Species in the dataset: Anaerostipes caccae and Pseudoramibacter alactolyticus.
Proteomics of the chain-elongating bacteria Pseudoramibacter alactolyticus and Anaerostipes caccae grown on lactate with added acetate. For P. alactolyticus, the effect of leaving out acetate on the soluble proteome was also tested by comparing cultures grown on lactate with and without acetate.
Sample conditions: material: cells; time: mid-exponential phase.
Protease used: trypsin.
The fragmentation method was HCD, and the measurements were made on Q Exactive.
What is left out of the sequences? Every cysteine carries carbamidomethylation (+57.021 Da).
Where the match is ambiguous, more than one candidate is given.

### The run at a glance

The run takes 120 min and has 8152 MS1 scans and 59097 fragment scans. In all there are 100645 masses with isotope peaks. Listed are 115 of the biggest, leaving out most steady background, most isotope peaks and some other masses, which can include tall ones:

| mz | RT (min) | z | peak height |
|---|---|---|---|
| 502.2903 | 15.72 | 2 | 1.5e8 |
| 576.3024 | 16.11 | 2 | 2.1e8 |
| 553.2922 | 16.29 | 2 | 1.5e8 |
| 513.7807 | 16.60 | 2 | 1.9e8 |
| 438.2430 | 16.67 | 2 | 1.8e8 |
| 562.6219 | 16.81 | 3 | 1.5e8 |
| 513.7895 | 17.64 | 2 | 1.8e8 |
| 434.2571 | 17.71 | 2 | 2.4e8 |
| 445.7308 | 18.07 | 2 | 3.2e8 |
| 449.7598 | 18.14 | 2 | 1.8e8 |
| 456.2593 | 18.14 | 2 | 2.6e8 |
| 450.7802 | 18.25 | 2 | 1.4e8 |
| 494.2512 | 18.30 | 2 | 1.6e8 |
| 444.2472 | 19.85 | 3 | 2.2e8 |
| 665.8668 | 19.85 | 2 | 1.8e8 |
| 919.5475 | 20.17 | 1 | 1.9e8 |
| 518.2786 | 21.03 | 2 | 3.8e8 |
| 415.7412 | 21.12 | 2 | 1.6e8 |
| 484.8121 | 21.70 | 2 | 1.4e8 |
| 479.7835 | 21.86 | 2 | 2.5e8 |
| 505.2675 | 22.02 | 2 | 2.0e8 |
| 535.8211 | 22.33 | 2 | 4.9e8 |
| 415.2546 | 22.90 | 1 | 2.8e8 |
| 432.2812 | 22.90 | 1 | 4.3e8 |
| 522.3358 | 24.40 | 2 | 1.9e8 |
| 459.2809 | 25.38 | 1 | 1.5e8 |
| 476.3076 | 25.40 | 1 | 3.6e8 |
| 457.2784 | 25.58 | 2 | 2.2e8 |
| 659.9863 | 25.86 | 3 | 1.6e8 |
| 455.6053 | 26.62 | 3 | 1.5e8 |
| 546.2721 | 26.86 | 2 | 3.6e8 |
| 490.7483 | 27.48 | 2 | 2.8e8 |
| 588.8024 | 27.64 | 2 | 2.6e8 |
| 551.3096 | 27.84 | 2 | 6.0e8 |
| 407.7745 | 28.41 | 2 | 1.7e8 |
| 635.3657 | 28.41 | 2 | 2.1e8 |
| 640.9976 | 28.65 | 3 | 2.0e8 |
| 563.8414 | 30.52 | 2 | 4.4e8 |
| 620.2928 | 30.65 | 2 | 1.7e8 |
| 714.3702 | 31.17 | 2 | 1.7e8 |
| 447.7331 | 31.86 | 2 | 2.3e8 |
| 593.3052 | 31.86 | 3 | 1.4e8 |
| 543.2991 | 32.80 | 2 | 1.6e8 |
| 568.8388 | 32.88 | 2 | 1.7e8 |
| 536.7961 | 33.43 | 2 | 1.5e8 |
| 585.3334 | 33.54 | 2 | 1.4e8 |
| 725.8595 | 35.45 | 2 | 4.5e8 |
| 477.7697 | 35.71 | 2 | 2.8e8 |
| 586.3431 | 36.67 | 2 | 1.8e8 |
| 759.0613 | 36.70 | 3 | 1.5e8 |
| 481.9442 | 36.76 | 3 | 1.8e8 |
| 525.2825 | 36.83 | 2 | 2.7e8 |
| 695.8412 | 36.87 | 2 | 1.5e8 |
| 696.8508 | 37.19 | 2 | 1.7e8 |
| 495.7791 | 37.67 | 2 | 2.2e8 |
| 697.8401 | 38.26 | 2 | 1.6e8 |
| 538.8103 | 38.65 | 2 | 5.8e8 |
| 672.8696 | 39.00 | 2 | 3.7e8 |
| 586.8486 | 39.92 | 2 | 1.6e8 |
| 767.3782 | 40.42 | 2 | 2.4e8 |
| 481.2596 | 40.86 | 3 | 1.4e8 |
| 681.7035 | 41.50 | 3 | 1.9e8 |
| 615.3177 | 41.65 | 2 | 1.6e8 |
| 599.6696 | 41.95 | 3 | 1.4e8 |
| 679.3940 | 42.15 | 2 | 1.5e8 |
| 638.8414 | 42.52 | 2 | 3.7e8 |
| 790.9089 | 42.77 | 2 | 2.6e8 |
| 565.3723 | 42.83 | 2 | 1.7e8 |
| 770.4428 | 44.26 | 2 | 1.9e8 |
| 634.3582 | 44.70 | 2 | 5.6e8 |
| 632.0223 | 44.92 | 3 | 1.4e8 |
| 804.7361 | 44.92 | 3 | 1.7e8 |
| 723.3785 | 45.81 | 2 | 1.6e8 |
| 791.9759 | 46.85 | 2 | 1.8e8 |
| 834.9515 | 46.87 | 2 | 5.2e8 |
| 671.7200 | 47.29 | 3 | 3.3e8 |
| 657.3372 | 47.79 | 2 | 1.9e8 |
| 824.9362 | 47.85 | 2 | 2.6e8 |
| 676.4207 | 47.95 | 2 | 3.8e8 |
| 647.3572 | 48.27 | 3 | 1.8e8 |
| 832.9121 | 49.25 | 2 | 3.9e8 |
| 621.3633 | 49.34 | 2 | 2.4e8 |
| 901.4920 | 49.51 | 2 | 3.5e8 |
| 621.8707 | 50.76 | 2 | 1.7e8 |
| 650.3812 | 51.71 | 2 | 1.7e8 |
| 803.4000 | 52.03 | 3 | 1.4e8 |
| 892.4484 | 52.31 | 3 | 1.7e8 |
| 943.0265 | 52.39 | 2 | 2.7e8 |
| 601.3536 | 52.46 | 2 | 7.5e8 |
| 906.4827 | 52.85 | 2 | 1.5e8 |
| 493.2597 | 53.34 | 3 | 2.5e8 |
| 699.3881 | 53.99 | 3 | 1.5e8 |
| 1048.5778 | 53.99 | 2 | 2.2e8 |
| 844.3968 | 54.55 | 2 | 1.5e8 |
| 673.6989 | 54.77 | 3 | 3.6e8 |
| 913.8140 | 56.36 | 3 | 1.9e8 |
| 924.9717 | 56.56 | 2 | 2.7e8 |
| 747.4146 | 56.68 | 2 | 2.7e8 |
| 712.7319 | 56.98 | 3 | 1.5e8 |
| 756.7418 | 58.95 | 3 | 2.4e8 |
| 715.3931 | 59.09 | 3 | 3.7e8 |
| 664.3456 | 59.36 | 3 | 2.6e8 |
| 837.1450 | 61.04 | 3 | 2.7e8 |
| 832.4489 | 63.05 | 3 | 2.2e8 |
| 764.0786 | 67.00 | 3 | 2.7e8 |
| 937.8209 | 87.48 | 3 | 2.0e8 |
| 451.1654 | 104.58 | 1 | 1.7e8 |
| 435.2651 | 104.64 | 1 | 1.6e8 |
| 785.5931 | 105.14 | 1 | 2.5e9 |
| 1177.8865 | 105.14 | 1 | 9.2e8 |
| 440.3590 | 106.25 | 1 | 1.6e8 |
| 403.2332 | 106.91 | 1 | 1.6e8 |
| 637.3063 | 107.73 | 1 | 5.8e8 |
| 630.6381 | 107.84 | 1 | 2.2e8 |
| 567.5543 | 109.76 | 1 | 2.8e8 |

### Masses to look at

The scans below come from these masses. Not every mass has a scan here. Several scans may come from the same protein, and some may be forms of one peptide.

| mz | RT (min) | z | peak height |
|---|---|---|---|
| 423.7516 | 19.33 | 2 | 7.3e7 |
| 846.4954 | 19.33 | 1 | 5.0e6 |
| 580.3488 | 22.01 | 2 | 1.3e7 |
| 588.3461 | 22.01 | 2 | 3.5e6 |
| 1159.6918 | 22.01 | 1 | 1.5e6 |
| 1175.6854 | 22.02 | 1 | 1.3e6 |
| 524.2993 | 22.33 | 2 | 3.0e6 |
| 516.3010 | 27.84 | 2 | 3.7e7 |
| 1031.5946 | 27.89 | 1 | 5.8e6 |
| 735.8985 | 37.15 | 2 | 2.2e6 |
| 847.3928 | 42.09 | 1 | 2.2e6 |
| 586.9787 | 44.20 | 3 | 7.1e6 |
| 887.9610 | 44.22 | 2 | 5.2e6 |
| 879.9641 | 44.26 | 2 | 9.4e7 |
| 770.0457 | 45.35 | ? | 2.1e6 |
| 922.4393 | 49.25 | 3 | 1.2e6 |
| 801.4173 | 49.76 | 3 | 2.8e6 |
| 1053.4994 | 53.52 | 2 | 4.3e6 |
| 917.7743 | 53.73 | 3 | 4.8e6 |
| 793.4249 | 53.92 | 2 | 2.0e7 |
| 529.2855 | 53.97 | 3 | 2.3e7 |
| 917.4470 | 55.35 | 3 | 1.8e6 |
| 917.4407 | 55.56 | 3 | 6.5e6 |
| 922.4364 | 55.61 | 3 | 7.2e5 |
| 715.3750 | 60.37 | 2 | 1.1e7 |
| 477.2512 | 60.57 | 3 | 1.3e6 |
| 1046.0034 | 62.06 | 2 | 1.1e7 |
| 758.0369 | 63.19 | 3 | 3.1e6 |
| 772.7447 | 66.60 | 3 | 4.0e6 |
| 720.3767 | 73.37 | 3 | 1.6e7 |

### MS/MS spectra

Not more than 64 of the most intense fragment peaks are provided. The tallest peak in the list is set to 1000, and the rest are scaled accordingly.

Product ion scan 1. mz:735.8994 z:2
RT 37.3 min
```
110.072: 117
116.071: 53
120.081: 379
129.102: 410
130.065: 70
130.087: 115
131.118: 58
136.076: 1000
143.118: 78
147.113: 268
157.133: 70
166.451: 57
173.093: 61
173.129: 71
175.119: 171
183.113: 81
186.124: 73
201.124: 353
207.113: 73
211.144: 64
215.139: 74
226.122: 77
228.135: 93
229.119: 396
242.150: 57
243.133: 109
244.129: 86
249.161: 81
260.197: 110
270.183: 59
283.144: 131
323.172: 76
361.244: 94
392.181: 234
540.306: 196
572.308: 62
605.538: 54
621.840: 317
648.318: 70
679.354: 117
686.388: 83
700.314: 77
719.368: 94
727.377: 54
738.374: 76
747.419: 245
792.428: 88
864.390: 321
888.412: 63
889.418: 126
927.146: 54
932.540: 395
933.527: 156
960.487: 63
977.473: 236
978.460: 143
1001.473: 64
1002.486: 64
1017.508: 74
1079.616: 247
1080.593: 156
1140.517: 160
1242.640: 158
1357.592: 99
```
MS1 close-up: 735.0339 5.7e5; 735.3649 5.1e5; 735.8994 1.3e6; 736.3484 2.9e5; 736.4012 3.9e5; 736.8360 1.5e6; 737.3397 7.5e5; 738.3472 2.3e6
Annotation: y1 = 147.113; y2 = 260.197; y3 = 361.244; y7 = 747.419; y9 = 932.540; y10 = 1079.616; y10++ = 540.306; y11++ = 621.840; b2 = 229.119; b3 = 392.181; y1-H2O = 129.102; y1-NH3 = 130.087; a2 = 201.124; precursor-NH3++ = 727.377; internal GK = 186.124; internal TL = 215.139; internal LE = 243.133; imm. F = 120.081; imm. Y = 136.076
Peptide call: DLYFGKGSLETLK
Estimated probability: 99%
Other possibilities: none
From: NADPH-dependent butanol dehydrogenase (adh, B0ME48, Anaerostipes caccae)

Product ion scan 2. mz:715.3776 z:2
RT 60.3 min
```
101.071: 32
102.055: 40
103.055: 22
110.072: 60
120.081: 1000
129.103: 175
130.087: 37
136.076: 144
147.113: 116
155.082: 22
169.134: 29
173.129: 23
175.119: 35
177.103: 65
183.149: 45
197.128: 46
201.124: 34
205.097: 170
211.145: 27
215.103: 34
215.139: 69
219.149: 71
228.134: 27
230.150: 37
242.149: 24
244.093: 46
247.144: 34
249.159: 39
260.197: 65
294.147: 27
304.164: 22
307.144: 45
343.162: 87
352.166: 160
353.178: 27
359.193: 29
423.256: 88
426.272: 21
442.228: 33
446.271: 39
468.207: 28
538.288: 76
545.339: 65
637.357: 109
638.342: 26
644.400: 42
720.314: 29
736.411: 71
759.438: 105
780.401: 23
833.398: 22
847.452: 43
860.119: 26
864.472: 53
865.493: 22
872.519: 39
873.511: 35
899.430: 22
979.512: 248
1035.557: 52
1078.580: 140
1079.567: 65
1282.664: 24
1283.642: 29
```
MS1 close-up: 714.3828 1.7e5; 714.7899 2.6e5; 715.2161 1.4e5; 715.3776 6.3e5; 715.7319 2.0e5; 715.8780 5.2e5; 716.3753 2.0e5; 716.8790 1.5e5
Annotation: y1 = 147.113; y2 = 260.197; y4 = 538.288; y5 = 637.357; y8 = 979.512; y9 = 1078.580; y11 = 1282.664; b2 = 205.097; b3 = 352.166; b11 = 1283.642; y1-H2O = 129.103; y1-NH3 = 130.087; y7-NH3 = 847.452; a2 = 177.103; internal VD = 215.103; internal FV-CO = 219.149; internal QV = 228.134; internal DQ = 244.093; internal FV = 247.144; internal GFV = 304.164; internal VDQ = 343.162; internal VDQV = 442.228; imm. Q = 101.071; imm. F = 120.081; imm. Y = 136.076
Peptide call: FGFVDQVVDYLK
Estimated probability: 90%
Other possibilities: none
From: NADPH-dependent butanol dehydrogenase (adh, B0ME48, Anaerostipes caccae)

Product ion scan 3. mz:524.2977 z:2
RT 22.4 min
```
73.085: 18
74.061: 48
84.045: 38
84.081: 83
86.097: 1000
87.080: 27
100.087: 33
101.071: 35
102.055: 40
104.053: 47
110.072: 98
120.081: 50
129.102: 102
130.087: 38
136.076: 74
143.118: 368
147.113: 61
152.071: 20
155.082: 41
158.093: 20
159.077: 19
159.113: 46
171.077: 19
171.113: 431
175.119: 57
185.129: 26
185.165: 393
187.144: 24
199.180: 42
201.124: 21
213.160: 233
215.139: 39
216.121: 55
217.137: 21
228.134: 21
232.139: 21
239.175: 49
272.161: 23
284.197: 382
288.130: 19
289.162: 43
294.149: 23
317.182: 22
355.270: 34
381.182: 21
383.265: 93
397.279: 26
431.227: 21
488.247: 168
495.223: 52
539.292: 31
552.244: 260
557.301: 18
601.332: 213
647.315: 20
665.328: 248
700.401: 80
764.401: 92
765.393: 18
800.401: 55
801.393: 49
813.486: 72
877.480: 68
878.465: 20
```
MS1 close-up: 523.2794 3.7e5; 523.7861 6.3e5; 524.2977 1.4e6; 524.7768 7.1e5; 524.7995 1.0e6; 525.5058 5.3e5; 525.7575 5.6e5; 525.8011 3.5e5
Annotation: y1 = 147.113; y2 = 294.149; y3 = 381.182; y5 = 495.223; y6 = 552.244; y7 = 665.328; y8 = 764.401; y9 = 877.480; b2 = 171.113; b3 = 284.197; b4 = 383.265; y1-H2O = 129.102; y1-NH3 = 130.087; y3-CH4SO = 317.182; y5-CH4SO = 431.227; y6-CH4SO = 488.247; y7-CH4SO = 601.332; y7-H2O = 647.315; y8-CH4SO = 700.401; y9-CH4SO = 813.486; a2 = 143.118; a4 = 355.270; internal VL-CO = 185.165; internal VL = 213.160; internal LGG = 228.134; imm. K-NH3 = 84.081; imm. L/I = 86.097; imm. M = 104.053
Peptide call: AVLVLGGGSM[Oxidation]K
Estimated probability: 99%
Other possibilities: none
From: NADPH-dependent butanol dehydrogenase (adh, B0ME48, Anaerostipes caccae)

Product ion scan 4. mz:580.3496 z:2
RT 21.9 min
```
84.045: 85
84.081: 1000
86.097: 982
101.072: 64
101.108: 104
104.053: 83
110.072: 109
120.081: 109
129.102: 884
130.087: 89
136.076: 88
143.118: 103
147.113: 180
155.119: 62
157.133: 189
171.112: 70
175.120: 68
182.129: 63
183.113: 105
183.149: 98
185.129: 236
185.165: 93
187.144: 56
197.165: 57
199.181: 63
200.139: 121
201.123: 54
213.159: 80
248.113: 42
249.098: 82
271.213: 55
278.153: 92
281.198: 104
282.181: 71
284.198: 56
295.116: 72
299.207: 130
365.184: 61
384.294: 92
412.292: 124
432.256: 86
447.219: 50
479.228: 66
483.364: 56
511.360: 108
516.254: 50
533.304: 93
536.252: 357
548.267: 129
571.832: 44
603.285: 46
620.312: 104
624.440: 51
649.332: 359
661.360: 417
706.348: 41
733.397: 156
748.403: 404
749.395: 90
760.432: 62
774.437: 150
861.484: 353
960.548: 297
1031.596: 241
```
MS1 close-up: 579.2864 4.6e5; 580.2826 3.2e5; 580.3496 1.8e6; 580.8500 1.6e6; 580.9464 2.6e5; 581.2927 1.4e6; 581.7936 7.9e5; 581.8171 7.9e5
Annotation: y1 = 147.113; y2 = 278.153; y3 = 365.184; y5 = 479.228; y6 = 536.252; y7 = 649.332; y8 = 748.403; y9 = 861.484; y10 = 960.548; y11 = 1031.596; b2 = 200.139; b3 = 299.207; b4 = 412.292; b5 = 511.360; b6 = 624.440; y1-H2O = 129.102; y1-NH3 = 130.087; b2-H2O = 182.129; b2-NH3 = 183.113; b3-H2O = 281.198; b3-NH3 = 282.181; a1 = 101.108; a3 = 271.213; a4 = 384.294; a5 = 483.364; precursor-NH3++ = 571.832; internal AV-CO = 143.118; internal AV = 171.112; internal VL-CO = 185.165; internal VL = 213.159; internal AVL = 284.198; imm. K-NH3 = 84.081; imm. L/I = 86.097; imm. M = 104.053
Peptide call: KAVLVLGGGSMK
Estimated probability: 99%
Other possibilities: none
From: NADPH-dependent butanol dehydrogenase (adh, B0ME48, Anaerostipes caccae)

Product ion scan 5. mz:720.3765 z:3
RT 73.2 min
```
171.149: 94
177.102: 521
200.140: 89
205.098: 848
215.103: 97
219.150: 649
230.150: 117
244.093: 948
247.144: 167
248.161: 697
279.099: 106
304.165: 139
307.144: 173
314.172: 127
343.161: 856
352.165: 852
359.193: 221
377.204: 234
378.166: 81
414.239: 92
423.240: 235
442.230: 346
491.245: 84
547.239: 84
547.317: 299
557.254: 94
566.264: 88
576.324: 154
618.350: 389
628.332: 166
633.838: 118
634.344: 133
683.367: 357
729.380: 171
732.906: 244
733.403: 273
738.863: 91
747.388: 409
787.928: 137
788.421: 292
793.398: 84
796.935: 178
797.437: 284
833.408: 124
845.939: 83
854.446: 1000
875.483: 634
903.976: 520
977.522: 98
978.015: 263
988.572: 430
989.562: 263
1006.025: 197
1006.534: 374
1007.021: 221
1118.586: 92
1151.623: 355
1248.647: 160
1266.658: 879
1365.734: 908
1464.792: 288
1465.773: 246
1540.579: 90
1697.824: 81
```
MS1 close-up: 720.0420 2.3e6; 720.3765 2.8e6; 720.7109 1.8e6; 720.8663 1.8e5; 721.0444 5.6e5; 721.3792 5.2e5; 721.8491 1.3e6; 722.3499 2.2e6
Annotation: y2 = 248.161; y3 = 377.204; y5 = 547.317; y6 = 618.350; y7 = 747.388; y8 = 875.483; y9 = 988.572; y10 = 1151.623; y10++ = 576.324; y11 = 1266.658; y11++ = 633.838; y12 = 1365.734; y12++ = 683.367; y13 = 1464.792; y13++ = 732.906; y14++ = 796.935; y15++ = 854.446; y16++ = 903.976; y17++ = 977.522; y18++ = 1006.025; b2 = 205.098; b3 = 352.165; b5 = 566.264; b7 = 793.398; y2-H2O = 230.150; y3-H2O = 359.193; y7-H2O = 729.380; y11-H2O = 1248.647; y14-H2O++ = 787.928; y14-NH3++ = 788.421; y15-NH3++ = 845.939; a2 = 177.102; internal VD = 215.103; internal FV-CO = 219.150; internal DQ = 244.093; internal FV = 247.144; internal DY = 279.099; internal GFV = 304.165; internal VVD = 314.172; internal VDQ = 343.161; internal VDY = 378.166; internal VDQV = 442.230; y11++ 13C = 634.344; y13++ 13C = 733.403; y14++ 13C = 797.437; y18++ 13C = 1006.534
Peptide call: FGFVDQVVDYLKEAGIETK via the M+1 peak
Estimated probability: 99%
Other possibilities: none
From: NADPH-dependent butanol dehydrogenase (adh, B0ME48, Anaerostipes caccae)

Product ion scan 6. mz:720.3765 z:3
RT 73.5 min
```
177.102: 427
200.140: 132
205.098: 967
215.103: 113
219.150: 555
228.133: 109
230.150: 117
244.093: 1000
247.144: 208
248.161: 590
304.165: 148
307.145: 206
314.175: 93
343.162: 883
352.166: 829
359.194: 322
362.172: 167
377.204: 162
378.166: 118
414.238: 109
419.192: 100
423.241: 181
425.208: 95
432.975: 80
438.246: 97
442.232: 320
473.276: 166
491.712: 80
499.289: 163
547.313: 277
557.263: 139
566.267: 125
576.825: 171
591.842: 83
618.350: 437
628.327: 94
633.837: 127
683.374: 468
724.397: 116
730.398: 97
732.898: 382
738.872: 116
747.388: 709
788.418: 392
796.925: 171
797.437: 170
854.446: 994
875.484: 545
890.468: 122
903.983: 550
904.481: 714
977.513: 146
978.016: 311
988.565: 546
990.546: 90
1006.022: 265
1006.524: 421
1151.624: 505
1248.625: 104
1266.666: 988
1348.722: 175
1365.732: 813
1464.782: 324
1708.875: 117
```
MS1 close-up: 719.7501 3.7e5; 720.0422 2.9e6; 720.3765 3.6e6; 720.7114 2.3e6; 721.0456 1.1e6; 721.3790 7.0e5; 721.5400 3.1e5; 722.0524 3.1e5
Annotation: y2 = 248.161; y3 = 377.204; y5 = 547.313; y6 = 618.350; y7 = 747.388; y8 = 875.484; y8++ = 438.246; y9 = 988.565; y10 = 1151.624; y11 = 1266.666; y11++ = 633.837; y12 = 1365.732; y12++ = 683.374; y13 = 1464.782; y13++ = 732.898; y14++ = 796.925; y15++ = 854.446; y16++ = 903.983; y17++ = 977.513; y18++ = 1006.022; b2 = 205.098; b3 = 352.166; b5 = 566.267; y2-H2O = 230.150; y3-H2O = 359.194; y11-H2O = 1248.625; y12-NH3 = 1348.722; y13-NH3++ = 724.397; y14-NH3++ = 788.418; a2 = 177.102; internal QV-CO = 200.140; internal VD = 215.103; internal FV-CO = 219.150; internal QV = 228.133; internal DQ = 244.093; internal FV = 247.144; internal GFV = 304.165; internal VVD = 314.175; internal VDQ = 343.162; internal FVD = 362.172; internal VDY = 378.166; internal GFVD = 419.192; internal VDQV = 442.232; y16++ 13C = 904.481; y17++ 13C = 978.016; y18++ 13C = 1006.524
Peptide call: FGFVDQVVDYLKEAGIETK via the M+1 peak
Estimated probability: 99%
Other possibilities: none
From: NADPH-dependent butanol dehydrogenase (adh, B0ME48, Anaerostipes caccae)

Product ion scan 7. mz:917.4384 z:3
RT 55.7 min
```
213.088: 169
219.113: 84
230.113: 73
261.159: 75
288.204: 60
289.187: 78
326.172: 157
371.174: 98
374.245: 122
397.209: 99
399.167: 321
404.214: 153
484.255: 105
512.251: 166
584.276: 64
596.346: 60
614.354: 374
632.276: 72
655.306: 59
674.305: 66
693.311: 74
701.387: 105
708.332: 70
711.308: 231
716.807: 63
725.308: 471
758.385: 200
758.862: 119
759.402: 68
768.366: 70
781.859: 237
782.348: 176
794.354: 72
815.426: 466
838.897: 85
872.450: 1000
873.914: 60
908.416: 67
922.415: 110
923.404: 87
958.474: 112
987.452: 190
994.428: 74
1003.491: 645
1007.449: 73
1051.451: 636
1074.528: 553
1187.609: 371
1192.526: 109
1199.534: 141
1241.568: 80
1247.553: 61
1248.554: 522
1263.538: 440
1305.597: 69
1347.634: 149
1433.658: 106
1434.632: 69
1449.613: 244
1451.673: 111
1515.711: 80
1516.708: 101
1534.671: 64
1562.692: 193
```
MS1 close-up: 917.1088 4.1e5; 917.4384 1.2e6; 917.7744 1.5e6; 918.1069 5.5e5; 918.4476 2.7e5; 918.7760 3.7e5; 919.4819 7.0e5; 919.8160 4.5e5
Annotation: y3 = 289.187; y4 = 404.214; y6 = 614.354; y7 = 701.387; y9 = 815.426; y10 = 872.450; y11 = 1003.491; y12 = 1074.528; y13 = 1187.609; b8 = 922.415; b9 = 1051.451; b11 = 1263.538; b11++ = 632.276; b12 = 1449.613; b12++ = 725.308; b13 = 1562.692; b13++ = 781.859; b15++ = 873.914; y6-H2O = 596.346; b11-CH4SO = 1199.534; b12-NH3++ = 716.807; b18-H2O++ = 987.452; a3 = 230.113; internal PD = 213.088; internal PID = 326.172; internal PIDA = 397.209; internal PDW = 399.167; internal PDWI = 512.251
Peptide call: GAEVM[Oxidation]RDFEPDWIIAMGGGSPIDAAK via the M+1 peak
Estimated probability: 99%
Other possibilities: none
From: NADPH-dependent butanol dehydrogenase (adh, B0ME48, Anaerostipes caccae)

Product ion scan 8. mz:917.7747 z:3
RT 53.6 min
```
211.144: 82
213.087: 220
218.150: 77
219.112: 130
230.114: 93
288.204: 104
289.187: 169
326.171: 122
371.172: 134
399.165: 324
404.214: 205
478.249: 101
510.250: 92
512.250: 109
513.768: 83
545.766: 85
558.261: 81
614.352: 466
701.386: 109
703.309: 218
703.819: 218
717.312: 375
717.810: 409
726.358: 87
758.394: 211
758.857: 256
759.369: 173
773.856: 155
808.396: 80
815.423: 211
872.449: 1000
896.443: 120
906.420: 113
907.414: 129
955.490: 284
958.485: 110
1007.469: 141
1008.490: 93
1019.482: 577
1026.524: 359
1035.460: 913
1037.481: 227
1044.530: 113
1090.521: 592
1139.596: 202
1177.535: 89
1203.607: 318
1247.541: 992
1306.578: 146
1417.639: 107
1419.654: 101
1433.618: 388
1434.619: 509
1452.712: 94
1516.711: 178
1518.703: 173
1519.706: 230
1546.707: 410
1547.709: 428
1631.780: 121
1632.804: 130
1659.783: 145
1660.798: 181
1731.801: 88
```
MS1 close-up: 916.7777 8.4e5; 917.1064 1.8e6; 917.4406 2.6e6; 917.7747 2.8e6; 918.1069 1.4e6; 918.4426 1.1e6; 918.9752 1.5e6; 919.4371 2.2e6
Annotation: y2 = 218.150; y3 = 289.187; y4 = 404.214; y6 = 614.352; y7 = 701.386; y9 = 815.423; y10 = 872.449; y11 = 1019.482; y11++ = 510.250; y12 = 1090.521; y12++ = 545.766; y13 = 1203.607; b8 = 906.420; b9 = 1035.460; b11 = 1247.541; b12 = 1433.618; b12++ = 717.312; b13 = 1546.707; b13++ = 773.856; b14 = 1659.783; y11-CH4SO = 955.490; y11-CH4SO++ = 478.249; y12-CH4SO = 1026.524; y12-CH4SO++ = 513.768; b7-H2O++ = 371.172; a3 = 230.114; a9 = 1007.469; a13 = 1518.703; internal PI = 211.144; internal PD = 213.087; internal PID = 326.171; internal PDW = 399.165; internal PDWI = 512.250; b12++ 13C = 717.810; b12 13C = 1434.619; a13 13C = 1519.706; b13 13C = 1547.709; b14 13C = 1660.798
Peptide call: GAEVMRDFEPDWIIAM[Oxidation]GGGSPIDAAK via the M+2 peak
Estimated probability: 99%
Other possibilities: none
From: NADPH-dependent butanol dehydrogenase (adh, B0ME48, Anaerostipes caccae)

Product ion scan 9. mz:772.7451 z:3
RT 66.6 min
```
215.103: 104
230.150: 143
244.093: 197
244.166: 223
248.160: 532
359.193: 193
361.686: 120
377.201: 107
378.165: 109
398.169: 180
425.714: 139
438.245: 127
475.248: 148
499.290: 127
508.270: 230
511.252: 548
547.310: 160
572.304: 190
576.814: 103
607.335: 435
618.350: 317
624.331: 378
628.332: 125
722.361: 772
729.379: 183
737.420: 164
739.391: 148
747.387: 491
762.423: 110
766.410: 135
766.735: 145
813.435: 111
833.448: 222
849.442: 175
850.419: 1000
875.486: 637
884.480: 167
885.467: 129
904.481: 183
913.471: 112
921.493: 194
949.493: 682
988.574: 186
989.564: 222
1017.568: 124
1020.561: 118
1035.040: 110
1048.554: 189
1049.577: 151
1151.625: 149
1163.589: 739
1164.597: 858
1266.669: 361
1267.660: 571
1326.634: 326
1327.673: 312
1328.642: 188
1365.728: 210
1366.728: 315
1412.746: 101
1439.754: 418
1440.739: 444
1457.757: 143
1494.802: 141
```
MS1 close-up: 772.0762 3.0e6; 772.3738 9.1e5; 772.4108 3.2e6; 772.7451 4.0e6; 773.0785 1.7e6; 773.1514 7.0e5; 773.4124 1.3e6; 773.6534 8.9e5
Annotation: y2 = 248.160; y3 = 377.201; y5 = 547.310; y6 = 618.350; y7 = 747.387; y8 = 875.486; y8++ = 438.245; y9 = 988.574; y10 = 1151.625; y11 = 1266.669; y12 = 1365.728; b4 = 508.270; b5 = 607.335; b6 = 722.361; b6++ = 361.686; b7 = 850.419; b7++ = 425.714; b8 = 949.493; b8++ = 475.248; b9 = 1048.554; b10 = 1163.589; b11 = 1326.634; b12 = 1439.754; y2-H2O = 230.150; y3-H2O = 359.193; y7-H2O = 729.379; a8 = 921.493; a9 = 1020.561; precursor-NH3+++ = 766.410; internal VD = 215.103; internal DQ = 244.093; internal VDY = 378.165; b10 13C = 1164.597; y12 13C = 1366.728
Peptide call: RFGFVDQVVDYLKEAGIETK via the M+2 peak
Estimated probability: 99%
Other possibilities: none
From: NADPH-dependent butanol dehydrogenase (adh, B0ME48, Anaerostipes caccae)

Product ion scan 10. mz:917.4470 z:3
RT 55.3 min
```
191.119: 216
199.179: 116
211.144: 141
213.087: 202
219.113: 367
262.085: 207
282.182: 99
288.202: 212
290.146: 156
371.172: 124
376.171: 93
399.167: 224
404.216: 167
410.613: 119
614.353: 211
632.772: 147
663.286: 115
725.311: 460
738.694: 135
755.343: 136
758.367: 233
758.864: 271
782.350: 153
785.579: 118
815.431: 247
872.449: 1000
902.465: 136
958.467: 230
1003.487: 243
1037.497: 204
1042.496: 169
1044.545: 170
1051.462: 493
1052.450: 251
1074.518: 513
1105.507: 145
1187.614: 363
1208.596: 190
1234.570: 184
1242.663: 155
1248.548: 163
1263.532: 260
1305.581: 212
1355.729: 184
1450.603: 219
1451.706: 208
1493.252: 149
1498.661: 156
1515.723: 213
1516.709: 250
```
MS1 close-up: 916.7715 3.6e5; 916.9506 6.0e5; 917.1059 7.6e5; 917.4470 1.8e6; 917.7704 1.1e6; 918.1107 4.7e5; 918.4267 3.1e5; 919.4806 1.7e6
Annotation: y4 = 404.216; y6 = 614.353; y9 = 815.431; y10 = 872.449; y11 = 1003.487; y12 = 1074.518; y13 = 1187.614; b9 = 1051.462; b11 = 1263.532; b12++ = 725.311; internal PDW = 399.167
Peptide call: GAEVM[Oxidation]RDFEPDWIIAMGGGSPIDAAK via the M+1 peak
Estimated probability: 90%
Other possibilities: none
From: NADPH-dependent butanol dehydrogenase (adh, B0ME48, Anaerostipes caccae)

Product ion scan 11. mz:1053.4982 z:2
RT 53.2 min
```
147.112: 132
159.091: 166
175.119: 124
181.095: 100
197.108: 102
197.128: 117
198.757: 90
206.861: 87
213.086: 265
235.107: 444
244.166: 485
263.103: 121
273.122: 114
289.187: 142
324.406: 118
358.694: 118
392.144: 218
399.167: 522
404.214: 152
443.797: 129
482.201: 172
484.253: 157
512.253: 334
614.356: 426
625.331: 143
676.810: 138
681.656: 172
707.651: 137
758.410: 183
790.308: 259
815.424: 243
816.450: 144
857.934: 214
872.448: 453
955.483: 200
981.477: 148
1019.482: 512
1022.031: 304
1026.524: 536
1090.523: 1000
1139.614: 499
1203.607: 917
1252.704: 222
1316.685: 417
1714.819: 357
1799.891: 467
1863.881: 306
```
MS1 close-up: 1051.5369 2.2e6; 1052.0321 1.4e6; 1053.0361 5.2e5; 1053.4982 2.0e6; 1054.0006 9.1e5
Annotation: y1 = 147.112; y3 = 289.187; y4 = 404.214; y6 = 614.356; y8 = 758.410; y9 = 815.424; y10 = 872.448; y11 = 1019.482; y12 = 1090.523; y13 = 1203.607; y14 = 1316.685; y17 = 1714.819; y17++ = 857.934; b2 = 263.103; b3 = 392.144; b6 = 790.308; y11-CH4SO = 955.483; y12-CH4SO = 1026.524; y13-CH4SO = 1139.614; a2 = 235.107; internal PD = 213.086; internal PDW = 399.167; internal PDWI = 512.253; internal PDWII = 625.331; imm. W = 159.091
Peptide call: DFEPDWIIAM[Oxidation]GGGSPIDAAK
Estimated probability: 99%
Other possibilities: none
From: NADPH-dependent butanol dehydrogenase (adh, B0ME48, Anaerostipes caccae)

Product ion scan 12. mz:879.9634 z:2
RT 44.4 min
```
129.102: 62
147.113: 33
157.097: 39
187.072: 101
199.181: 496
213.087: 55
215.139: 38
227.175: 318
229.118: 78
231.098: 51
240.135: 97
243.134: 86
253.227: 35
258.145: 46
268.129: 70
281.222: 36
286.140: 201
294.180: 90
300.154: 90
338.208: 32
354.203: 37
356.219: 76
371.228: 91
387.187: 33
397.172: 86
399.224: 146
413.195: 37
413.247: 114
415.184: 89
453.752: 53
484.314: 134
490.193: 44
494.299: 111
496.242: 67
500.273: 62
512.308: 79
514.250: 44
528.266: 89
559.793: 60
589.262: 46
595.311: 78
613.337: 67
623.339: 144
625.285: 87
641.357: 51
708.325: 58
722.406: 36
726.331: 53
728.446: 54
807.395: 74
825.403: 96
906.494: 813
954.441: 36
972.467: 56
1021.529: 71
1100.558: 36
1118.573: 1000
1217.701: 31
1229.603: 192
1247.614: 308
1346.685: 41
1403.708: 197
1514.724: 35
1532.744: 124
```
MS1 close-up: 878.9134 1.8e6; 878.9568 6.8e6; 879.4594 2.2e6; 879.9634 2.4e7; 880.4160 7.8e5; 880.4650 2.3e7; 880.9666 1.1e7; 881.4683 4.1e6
Annotation: y1 = 147.113; y2 = 294.180; y4 = 494.299; y5 = 623.339; y6 = 722.406; y8 = 906.494; y8++ = 453.752; y9 = 1021.529; y10 = 1118.573; y10++ = 559.793; y11 = 1247.614; y12 = 1346.685; y13 = 1403.708; y14 = 1532.744; b2 = 227.175; b3 = 356.219; b5 = 512.308; b6 = 641.357; y1-H2O = 129.102; y10-H2O = 1100.558; y11-H2O = 1229.603; y14-H2O = 1514.724; b3-H2O = 338.208; a2 = 199.181; a5 = 484.314; internal GV = 157.097; internal EG = 187.072; internal PD = 213.087; internal IE-CO = 215.139; internal VE = 229.118; internal ET = 231.098; internal IE = 243.134; internal EGV-H2O = 268.129; internal EGV = 286.140; internal IEG = 300.154; internal PDPS = 397.172; internal IEGV = 399.224; internal EGVE = 415.184; internal PDPSV = 496.242; internal PSVET = 514.250; internal PDPSVE = 625.285
Peptide call: LIEGVEPDPSVETVFK
Estimated probability: 99%
Other possibilities: none
From: NADPH-dependent butanol dehydrogenase (adh, B0ME48, Anaerostipes caccae)

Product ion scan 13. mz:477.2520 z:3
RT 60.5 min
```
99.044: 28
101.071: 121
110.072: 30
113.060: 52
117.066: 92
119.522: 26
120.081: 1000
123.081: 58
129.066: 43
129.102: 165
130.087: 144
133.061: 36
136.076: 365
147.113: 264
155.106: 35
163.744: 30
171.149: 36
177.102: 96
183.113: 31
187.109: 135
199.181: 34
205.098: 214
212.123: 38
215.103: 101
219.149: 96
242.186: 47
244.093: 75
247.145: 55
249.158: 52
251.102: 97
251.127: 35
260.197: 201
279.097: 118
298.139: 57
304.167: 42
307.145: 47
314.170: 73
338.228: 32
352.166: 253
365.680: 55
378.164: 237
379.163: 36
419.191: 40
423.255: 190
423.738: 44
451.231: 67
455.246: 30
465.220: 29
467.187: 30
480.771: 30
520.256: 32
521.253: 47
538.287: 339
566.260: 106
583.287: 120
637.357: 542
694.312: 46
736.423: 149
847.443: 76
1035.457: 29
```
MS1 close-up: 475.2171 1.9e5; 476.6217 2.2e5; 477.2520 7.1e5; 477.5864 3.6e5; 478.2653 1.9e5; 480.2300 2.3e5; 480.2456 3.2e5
The same neutral mass as scan 2, in a different charge state and at about the same time. The peaks in common include scan 2's b2, b3, y1, y2, y4 and y5.
Annotation: y1 = 147.113; y2 = 260.197; y3 = 423.255; y4 = 538.287; y5 = 637.357; y6 = 736.423; b2 = 205.098; b3 = 352.166; b4 = 451.231; b5 = 566.260; b6 = 694.312; y1-H2O = 129.102; y1-NH3 = 130.087; y2-H2O = 242.186; y4-NH3 = 521.253; y7-H2O++ = 423.738; a2 = 177.102; internal VD-CO = 187.109; internal VD = 215.103; internal FV-CO = 219.149; internal DQ = 244.093; internal FV = 247.145; internal DY-CO = 251.102; internal DY = 279.097; internal GFV = 304.167; internal VVD = 314.170; internal VDY = 378.164; internal GFVD = 419.191; imm. Q = 101.071; imm. F = 120.081; imm. Y = 136.076
Peptide call: FGFVDQVVDYLK
Estimated probability: 99%
Other possibilities: none
From: NADPH-dependent butanol dehydrogenase (adh, B0ME48, Anaerostipes caccae)

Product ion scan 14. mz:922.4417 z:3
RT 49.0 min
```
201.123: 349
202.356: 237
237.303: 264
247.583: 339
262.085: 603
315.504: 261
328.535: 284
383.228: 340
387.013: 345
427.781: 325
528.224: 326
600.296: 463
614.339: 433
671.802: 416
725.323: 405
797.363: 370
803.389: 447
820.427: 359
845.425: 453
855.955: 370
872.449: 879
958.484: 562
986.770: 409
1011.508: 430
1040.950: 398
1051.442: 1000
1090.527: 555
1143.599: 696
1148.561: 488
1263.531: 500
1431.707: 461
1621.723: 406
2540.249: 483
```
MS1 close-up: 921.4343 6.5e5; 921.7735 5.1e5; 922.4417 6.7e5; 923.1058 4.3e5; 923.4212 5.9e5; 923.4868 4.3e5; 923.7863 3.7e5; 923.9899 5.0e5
Relative to scan 11, the neutral mass is about 659.32 Da heavier. The peaks in common include scan 11's y10 and y12. Shifted by that mass: scan 11's b3 to 1051.442 (b9 here).
Annotation: y6 = 614.339; y10 = 872.449; y12 = 1090.527; b9 = 1051.442; b11 = 1263.531; b12++ = 725.323; y2-NH3 = 201.123; internal M[Oxidation]GG = 262.085
Peptide call: GAEVM[Oxidation]RDFEPDWIIAM[Oxidation]GGGSPIDAAK
Estimated probability: 60%
Other possibilities: none
From: NADPH-dependent butanol dehydrogenase (adh, B0ME48, Anaerostipes caccae), if the peptide is right

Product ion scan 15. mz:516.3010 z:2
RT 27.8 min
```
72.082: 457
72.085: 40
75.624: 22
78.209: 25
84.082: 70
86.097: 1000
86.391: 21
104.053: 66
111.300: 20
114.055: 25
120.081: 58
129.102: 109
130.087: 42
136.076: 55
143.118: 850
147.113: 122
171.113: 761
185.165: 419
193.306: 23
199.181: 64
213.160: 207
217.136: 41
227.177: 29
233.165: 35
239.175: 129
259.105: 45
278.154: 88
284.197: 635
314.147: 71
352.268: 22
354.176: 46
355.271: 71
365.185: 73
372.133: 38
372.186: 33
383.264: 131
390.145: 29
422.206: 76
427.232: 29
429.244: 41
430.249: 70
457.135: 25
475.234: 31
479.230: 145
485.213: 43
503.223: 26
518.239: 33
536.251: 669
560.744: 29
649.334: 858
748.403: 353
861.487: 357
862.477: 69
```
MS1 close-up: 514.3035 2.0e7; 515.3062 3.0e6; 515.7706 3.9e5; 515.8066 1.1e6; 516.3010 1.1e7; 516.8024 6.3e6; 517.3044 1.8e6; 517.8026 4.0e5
Relative to scan 3, the neutral mass is about 15.99 Da lighter. Recurring here: scan 3's b2, b3, b4 and y1. Moved by the same mass: that scan's y2 to 278.154, y3 to 365.185, y5 to 479.230, y6 to 536.251, y7 to 649.334.
Annotation: y1 = 147.113; y2 = 278.154; y3 = 365.185; y4 = 422.206; y5 = 479.230; y6 = 536.251; y7 = 649.334; y8 = 748.403; y9 = 861.487; b2 = 171.113; b3 = 284.197; b4 = 383.264; y1-H2O = 129.102; y1-NH3 = 130.087; y6-H2O = 518.239; a2 = 143.118; a4 = 355.271; internal VL-CO = 185.165; internal VL = 213.160; internal GGGS = 259.105; imm. V = 72.082; imm. K-NH3 = 84.082; imm. L/I = 86.097; imm. M = 104.053
Peptide call: AVLVLGGGSMK
Estimated probability: 99%
Other possibilities: none
From: NADPH-dependent butanol dehydrogenase (adh, B0ME48, Anaerostipes caccae)

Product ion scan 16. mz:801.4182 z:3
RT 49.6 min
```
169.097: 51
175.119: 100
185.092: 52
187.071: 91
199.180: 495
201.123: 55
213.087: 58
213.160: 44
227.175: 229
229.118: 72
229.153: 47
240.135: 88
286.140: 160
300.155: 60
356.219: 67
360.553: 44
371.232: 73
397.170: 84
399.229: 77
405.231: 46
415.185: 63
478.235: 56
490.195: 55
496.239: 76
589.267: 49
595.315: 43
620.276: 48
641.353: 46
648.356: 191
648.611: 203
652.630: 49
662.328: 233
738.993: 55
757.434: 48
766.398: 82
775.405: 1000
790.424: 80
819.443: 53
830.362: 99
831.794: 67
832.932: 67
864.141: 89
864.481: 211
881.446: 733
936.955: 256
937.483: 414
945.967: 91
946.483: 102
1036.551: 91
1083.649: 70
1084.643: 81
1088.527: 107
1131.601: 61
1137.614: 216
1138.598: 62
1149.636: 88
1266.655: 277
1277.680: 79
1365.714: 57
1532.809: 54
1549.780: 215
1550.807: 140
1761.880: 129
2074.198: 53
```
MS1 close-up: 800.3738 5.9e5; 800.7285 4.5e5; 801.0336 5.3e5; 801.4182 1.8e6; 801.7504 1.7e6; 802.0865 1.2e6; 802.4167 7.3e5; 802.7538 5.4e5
Relative to scan 12, this peptide measures about 643.32 Da heavier. The peaks in common include scan 12's b2, b3 and b6. Shifted by that mass: that scan's y1 to 790.424 (y7 here), y2 to 937.483 (y8 here), y4 to 1137.614 (y10 here), y5 to 1266.655 (y11 here), y6 to 1365.714 (y12 here).
Annotation: y1 = 175.119; y3 = 405.231; y6 = 662.328; y7 = 790.424; y8 = 937.483; y9 = 1036.551; y10 = 1137.614; y11 = 1266.655; y12 = 1365.714; y14 = 1549.780; y14++ = 775.405; y15++ = 832.932; y16 = 1761.880; y16++ = 881.446; y17++ = 945.967; y20++ = 1088.527; b2 = 227.175; b3 = 356.219; b6 = 641.353; y14-H2O++ = 766.398; y17-H2O++ = 936.955; a2 = 199.180; internal PS = 185.092; internal EG = 187.071; internal TV = 201.123; internal PD = 213.087; internal VE = 229.118; internal EGV = 286.140; internal IEG = 300.155; internal PDPS = 397.170; internal EGVE = 415.185; internal PDPSV = 496.239
Peptide call: LIEGVEPDPSVETVFKGAEVMR
Estimated probability: 99%
Other possibilities: none
From: NADPH-dependent butanol dehydrogenase (adh, B0ME48, Anaerostipes caccae)

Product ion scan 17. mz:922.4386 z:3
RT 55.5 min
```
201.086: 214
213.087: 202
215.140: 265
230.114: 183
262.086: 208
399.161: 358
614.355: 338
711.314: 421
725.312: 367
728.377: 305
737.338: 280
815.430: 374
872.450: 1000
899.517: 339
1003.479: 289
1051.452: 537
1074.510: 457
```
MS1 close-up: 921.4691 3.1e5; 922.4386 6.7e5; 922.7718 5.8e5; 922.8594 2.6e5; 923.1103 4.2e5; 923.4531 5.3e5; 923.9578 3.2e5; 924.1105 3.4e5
Relative to scan 11, this peptide measures about 659.31 Da heavier. The peaks in common include that scan's y6, y9 and y10. Moved by the same mass: that scan's b3 to 1051.452 (b9 here).
Annotation: y6 = 614.355; y9 = 815.430; y10 = 872.450; b9 = 1051.452; b12++ = 725.312; a3 = 230.114; internal AE = 201.086; internal PD = 213.087; internal M[Oxidation]GG = 262.086
Peptide call: GAEVM[Oxidation]RDFEPDWIIAM[Oxidation]GGGSPIDAAK
Estimated probability: 60%
Other possibilities: none
From: NADPH-dependent butanol dehydrogenase (adh, B0ME48, Anaerostipes caccae), if the peptide is right

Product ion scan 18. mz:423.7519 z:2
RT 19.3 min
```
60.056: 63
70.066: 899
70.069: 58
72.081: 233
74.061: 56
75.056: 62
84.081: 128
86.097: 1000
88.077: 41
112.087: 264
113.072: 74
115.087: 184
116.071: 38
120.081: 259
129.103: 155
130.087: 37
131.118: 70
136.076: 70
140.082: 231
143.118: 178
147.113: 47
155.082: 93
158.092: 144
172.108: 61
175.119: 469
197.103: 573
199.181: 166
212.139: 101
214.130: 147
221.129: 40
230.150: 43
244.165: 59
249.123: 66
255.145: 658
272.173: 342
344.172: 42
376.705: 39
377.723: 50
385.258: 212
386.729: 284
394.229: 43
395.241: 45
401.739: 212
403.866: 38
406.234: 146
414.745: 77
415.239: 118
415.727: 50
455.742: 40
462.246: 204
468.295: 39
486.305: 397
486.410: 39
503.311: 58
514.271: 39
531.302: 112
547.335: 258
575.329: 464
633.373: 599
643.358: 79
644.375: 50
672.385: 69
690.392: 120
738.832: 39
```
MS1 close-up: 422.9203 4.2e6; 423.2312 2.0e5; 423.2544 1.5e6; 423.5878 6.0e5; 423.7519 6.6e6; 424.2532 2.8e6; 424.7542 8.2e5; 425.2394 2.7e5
Annotation: y1 = 175.119; y2 = 272.173; y3 = 385.258; y4 = 486.305; y5 = 633.373; y6++ = 395.241; b2 = 214.130; b4 = 462.246; b5 = 575.329; b6 = 672.385; y1-NH3 = 158.092; y2-NH3 = 255.145; y4-H2O = 468.295; y6-NH3++ = 386.729; b2-NH3 = 197.103; b3-NH3 = 344.172; a5 = 547.335; precursor-H2O++ = 414.745; precursor-NH3++ = 415.239; internal FT-CO = 221.129; internal FT = 249.123; imm. P = 70.066; imm. T = 74.061; imm. L/I = 86.097; imm. R-NH3 = 112.087; imm. F = 120.081
Peptide call: GRFTLPR
Estimated probability: 99%
Other possibilities: none
From: NADPH-dependent butanol dehydrogenase (adh, B0ME48, Anaerostipes caccae)

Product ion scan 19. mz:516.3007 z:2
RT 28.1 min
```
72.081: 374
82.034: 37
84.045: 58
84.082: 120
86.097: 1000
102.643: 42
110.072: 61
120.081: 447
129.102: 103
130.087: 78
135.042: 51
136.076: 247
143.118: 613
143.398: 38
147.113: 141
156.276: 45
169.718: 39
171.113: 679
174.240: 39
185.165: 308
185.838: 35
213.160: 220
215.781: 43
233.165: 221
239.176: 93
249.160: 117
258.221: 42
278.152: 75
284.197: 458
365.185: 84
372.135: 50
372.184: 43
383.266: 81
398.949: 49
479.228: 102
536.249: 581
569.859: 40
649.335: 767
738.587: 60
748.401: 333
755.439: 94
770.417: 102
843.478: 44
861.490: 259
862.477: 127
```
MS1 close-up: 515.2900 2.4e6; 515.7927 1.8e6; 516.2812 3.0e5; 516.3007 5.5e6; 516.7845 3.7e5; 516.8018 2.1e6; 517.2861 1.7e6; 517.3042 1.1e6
Same precursor as scan 15 and at about the same time. Recurring here: scan 15's y1, y2, y3, y5, y6, y7, y8 and y9.
Annotation: y1 = 147.113; y2 = 278.152; y3 = 365.185; y5 = 479.228; y6 = 536.249; y7 = 649.335; y8 = 748.401; y9 = 861.490; b2 = 171.113; b3 = 284.197; b4 = 383.266; y1-H2O = 129.102; y1-NH3 = 130.087; y9-H2O = 843.478; a2 = 143.118; internal VL-CO = 185.165; internal VL = 213.160; imm. V = 72.081; imm. K-NH3 = 84.082; imm. L/I = 86.097
Peptide call: AVLVLGGGSMK
Estimated probability: 99%
Other possibilities: none
From: NADPH-dependent butanol dehydrogenase (adh, B0ME48, Anaerostipes caccae)

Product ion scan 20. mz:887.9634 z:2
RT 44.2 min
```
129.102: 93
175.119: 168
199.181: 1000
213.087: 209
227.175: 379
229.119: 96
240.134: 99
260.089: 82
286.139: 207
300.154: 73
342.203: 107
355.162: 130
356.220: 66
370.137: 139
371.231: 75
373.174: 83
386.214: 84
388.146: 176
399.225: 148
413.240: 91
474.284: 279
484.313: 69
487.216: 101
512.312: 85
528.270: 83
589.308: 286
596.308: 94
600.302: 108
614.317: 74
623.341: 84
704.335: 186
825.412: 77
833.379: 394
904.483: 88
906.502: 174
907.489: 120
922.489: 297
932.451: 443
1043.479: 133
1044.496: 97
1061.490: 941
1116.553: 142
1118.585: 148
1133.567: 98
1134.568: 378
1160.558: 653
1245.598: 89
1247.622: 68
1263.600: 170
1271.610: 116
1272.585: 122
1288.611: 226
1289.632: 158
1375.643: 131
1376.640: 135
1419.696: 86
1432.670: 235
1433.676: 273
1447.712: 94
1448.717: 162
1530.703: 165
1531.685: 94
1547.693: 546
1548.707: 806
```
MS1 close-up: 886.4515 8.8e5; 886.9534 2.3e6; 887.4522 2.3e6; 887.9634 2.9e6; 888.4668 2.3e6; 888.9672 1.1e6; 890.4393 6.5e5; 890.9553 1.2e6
Annotation: y5 = 623.341; y8 = 922.489; y10 = 1134.568; y11 = 1263.600; y13 = 1419.696; b2 = 227.175; b3 = 356.220; b4 = 413.240; b5 = 512.312; y1-H2O = 129.102; y8-H2O = 904.483; y10-H2O = 1116.553; y11-H2O = 1245.598; a2 = 199.181; a5 = 484.313; internal EGV = 286.139; internal IEG = 300.154; internal IEGV = 399.225
Peptide call: LIEGVEPDP[Oxidation]SVETVFK
Estimated probability: 35%
Other possibilities: none
From: NADPH-dependent butanol dehydrogenase (adh, B0ME48, Anaerostipes caccae), if the peptide is right

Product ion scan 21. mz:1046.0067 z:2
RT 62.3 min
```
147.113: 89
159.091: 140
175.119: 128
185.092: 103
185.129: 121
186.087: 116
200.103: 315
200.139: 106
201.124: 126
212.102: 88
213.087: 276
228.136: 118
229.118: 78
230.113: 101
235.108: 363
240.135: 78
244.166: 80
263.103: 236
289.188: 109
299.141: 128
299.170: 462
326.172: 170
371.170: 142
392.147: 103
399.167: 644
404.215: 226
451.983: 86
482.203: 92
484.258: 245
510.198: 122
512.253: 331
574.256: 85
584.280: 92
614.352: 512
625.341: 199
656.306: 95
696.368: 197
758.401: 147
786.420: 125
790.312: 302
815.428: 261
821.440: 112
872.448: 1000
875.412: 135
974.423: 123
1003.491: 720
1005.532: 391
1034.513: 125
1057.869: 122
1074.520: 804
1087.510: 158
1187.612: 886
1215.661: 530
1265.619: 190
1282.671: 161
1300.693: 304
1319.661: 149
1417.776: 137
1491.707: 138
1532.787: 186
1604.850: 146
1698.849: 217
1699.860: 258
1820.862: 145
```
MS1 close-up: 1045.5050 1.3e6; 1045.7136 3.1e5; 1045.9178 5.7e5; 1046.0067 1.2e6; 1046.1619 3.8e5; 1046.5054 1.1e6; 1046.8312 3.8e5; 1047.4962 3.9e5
Annotation: y1 = 147.113; y3 = 289.188; y4 = 404.215; y6 = 614.352; y8 = 758.401; y9 = 815.428; y10 = 872.448; y11 = 1003.491; y12 = 1074.520; y13 = 1187.612; y14 = 1300.693; y17 = 1698.849; b2 = 263.103; b3 = 392.147; b6 = 790.312; b9 = 1087.510; y2-H2O = 200.139; y2-NH3 = 201.124; a2 = 235.108; internal SP = 185.092; internal IA = 185.129; internal PD = 213.087; internal ID = 229.118; internal PID = 326.172; internal PDW = 399.167; internal PDWI = 512.253; internal PDWIIA = 696.368; imm. W = 159.091; y17 13C = 1699.860
Peptide call: DFEPDWIIAMGGGSPIDAAK via the M+1 peak
Estimated probability: 99%
Other possibilities: none
From: NADPH-dependent butanol dehydrogenase (adh, B0ME48, Anaerostipes caccae)

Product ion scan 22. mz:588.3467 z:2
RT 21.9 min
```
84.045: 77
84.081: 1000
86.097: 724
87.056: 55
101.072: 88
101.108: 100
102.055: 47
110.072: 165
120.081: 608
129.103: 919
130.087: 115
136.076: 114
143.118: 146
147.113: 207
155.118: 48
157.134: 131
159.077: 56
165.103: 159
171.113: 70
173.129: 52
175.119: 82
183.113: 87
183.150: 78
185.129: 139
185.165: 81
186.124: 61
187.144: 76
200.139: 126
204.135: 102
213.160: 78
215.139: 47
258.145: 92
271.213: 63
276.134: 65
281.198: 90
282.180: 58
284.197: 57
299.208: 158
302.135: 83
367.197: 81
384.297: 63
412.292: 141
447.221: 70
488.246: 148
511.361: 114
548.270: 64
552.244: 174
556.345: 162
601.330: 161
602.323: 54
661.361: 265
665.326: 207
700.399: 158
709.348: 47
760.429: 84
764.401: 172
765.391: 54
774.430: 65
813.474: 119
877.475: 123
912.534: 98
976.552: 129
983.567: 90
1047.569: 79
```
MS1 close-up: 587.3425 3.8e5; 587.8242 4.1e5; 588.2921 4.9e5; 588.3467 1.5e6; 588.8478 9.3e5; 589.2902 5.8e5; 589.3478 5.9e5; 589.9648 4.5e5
Compared with scan 4, this peptide measures about 15.99 Da heavier. Recurring here: that scan's b2, b3, b4, b5 and y1. Moved by the same mass: scan 4's y6 to 552.244, y7 to 665.326, y8 to 764.401, y9 to 877.475, y10 to 976.552.
Annotation: y1 = 147.113; y6 = 552.244; y7 = 665.326; y8 = 764.401; y9 = 877.475; y10 = 976.552; b2 = 200.139; b3 = 299.208; b4 = 412.292; b5 = 511.361; y1-H2O = 129.103; y1-NH3 = 130.087; y6-CH4SO = 488.246; y7-CH4SO = 601.330; y8-CH4SO = 700.399; b2-NH3 = 183.113; b3-H2O = 281.198; b3-NH3 = 282.180; a1 = 101.108; a3 = 271.213; a4 = 384.297; precursor-CH4SO++ = 556.345; internal AVL = 284.197; imm. K-NH3 = 84.081; imm. L/I = 86.097
Peptide call: KAVLVLGGGSM[Oxidation]K
Estimated probability: 99%
Other possibilities: none
From: NADPH-dependent butanol dehydrogenase (adh, B0ME48, Anaerostipes caccae)

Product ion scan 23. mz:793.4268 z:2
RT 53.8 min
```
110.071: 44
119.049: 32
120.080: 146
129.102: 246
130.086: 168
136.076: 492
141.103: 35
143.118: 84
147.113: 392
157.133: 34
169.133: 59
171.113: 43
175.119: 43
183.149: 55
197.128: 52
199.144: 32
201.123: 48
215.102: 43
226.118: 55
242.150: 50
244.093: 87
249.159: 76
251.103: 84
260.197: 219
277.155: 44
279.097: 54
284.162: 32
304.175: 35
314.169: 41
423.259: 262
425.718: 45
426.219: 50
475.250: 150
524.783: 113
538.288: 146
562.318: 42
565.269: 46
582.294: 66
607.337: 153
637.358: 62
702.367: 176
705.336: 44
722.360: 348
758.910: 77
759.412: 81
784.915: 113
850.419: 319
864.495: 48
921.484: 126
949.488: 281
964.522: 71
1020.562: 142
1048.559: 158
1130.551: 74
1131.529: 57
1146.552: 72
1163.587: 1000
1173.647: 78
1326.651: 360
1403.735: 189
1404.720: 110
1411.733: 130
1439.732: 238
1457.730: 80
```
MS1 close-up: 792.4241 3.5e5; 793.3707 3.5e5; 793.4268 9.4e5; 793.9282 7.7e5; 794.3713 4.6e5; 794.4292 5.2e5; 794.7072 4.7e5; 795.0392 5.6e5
Compared with scan 2, the neutral mass is about 156.10 Da heavier. Shared peaks include that scan's y1, y2, y4 and y5. Moved by the same mass: that scan's b11 to 1439.732 (b12 here).
Annotation: y1 = 147.113; y2 = 260.197; y3 = 423.259; y4 = 538.288; y5 = 637.358; y7 = 864.495; b2 = 304.175; b5 = 607.337; b6 = 722.360; b7 = 850.419; b7++ = 425.718; b8 = 949.488; b8++ = 475.250; b9 = 1048.559; b9++ = 524.783; b10 = 1163.587; b10++ = 582.294; b11 = 1326.651; b12 = 1439.732; y1-H2O = 129.102; y1-NH3 = 130.086; y12-H2O = 1411.733; b6-NH3 = 705.336; b10-NH3 = 1146.552; a9 = 1020.562; precursor-NH3++ = 784.915; internal VV = 199.144; internal VD = 215.102; internal DQ = 244.093; internal YL-CO = 249.159; internal DY-CO = 251.103; internal YL = 277.155; internal DY = 279.097; internal VVD = 314.169; imm. F = 120.080; imm. Y = 136.076
Peptide call: RFGFVDQVVDYLK
Estimated probability: 99%
Other possibilities: none
From: NADPH-dependent butanol dehydrogenase (adh, B0ME48, Anaerostipes caccae)

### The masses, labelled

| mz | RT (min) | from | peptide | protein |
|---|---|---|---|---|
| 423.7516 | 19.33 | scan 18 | GRFTLPR | adh |
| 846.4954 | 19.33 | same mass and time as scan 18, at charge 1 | GRFTLPR | adh |
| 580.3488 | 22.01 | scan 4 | KAVLVLGGGSMK | adh |
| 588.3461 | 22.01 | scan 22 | KAVLVLGGGSM[Oxidation]K | adh |
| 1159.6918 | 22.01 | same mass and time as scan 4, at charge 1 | KAVLVLGGGSMK | adh |
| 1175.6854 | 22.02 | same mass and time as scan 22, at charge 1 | KAVLVLGGGSM[Oxidation]K | adh |
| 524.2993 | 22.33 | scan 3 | AVLVLGGGSM[Oxidation]K | adh |
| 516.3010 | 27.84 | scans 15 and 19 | AVLVLGGGSMK | adh |
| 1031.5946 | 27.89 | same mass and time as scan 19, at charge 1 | AVLVLGGGSMK | adh |
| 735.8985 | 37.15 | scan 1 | DLYFGKGSLETLK | adh |
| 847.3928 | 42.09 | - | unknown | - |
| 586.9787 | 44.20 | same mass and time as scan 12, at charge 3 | LIEGVEPDPSVETVFK | adh |
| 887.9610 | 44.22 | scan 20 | LIEGVEPDP[Oxidation]SVETVFK (only a guess) | adh, if the peptide is right |
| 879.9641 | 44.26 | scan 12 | LIEGVEPDPSVETVFK | adh |
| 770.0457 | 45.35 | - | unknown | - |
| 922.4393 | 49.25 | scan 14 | GAEVM[Oxidation]RDFEPDWIIAM[Oxidation]GGGSPIDAAK (uncertain) | adh, if the peptide is right |
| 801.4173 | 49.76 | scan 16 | LIEGVEPDPSVETVFKGAEVMR | adh |
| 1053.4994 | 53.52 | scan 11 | DFEPDWIIAM[Oxidation]GGGSPIDAAK | adh |
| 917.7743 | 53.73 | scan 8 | GAEVMRDFEPDWIIAM[Oxidation]GGGSPIDAAK via the M+2 peak | adh |
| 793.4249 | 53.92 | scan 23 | RFGFVDQVVDYLK | adh |
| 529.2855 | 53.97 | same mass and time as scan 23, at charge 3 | RFGFVDQVVDYLK | adh |
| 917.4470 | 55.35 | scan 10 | GAEVM[Oxidation]RDFEPDWIIAMGGGSPIDAAK via the M+1 peak | adh |
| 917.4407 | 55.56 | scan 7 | GAEVM[Oxidation]RDFEPDWIIAMGGGSPIDAAK via the M+1 peak | adh |
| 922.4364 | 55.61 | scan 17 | GAEVM[Oxidation]RDFEPDWIIAM[Oxidation]GGGSPIDAAK (uncertain) | adh, if the peptide is right |
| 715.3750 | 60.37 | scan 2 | FGFVDQVVDYLK | adh |
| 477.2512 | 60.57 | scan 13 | FGFVDQVVDYLK | adh |
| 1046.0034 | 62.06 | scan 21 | DFEPDWIIAMGGGSPIDAAK via the M+1 peak | adh |
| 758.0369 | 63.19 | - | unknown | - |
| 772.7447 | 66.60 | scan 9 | RFGFVDQVVDYLKEAGIETK via the M+2 peak | adh |
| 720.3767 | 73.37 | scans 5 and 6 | FGFVDQVVDYLKEAGIETK via the M+1 peak | adh |

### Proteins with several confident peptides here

- Scans 1, 2, 3, 4, 5, 6, 7, 8, 9, 10, 11, 12, 13, 15, 16, 18, 19, 21, 22 and 23: 12 peptides of NADPH-dependent butanol dehydrogenase (adh, B0ME48, Anaerostipes caccae). These scans cover residues 2-21 and 27-100 of its 391 residues. Scans 14, 17 and 20 may belong here too.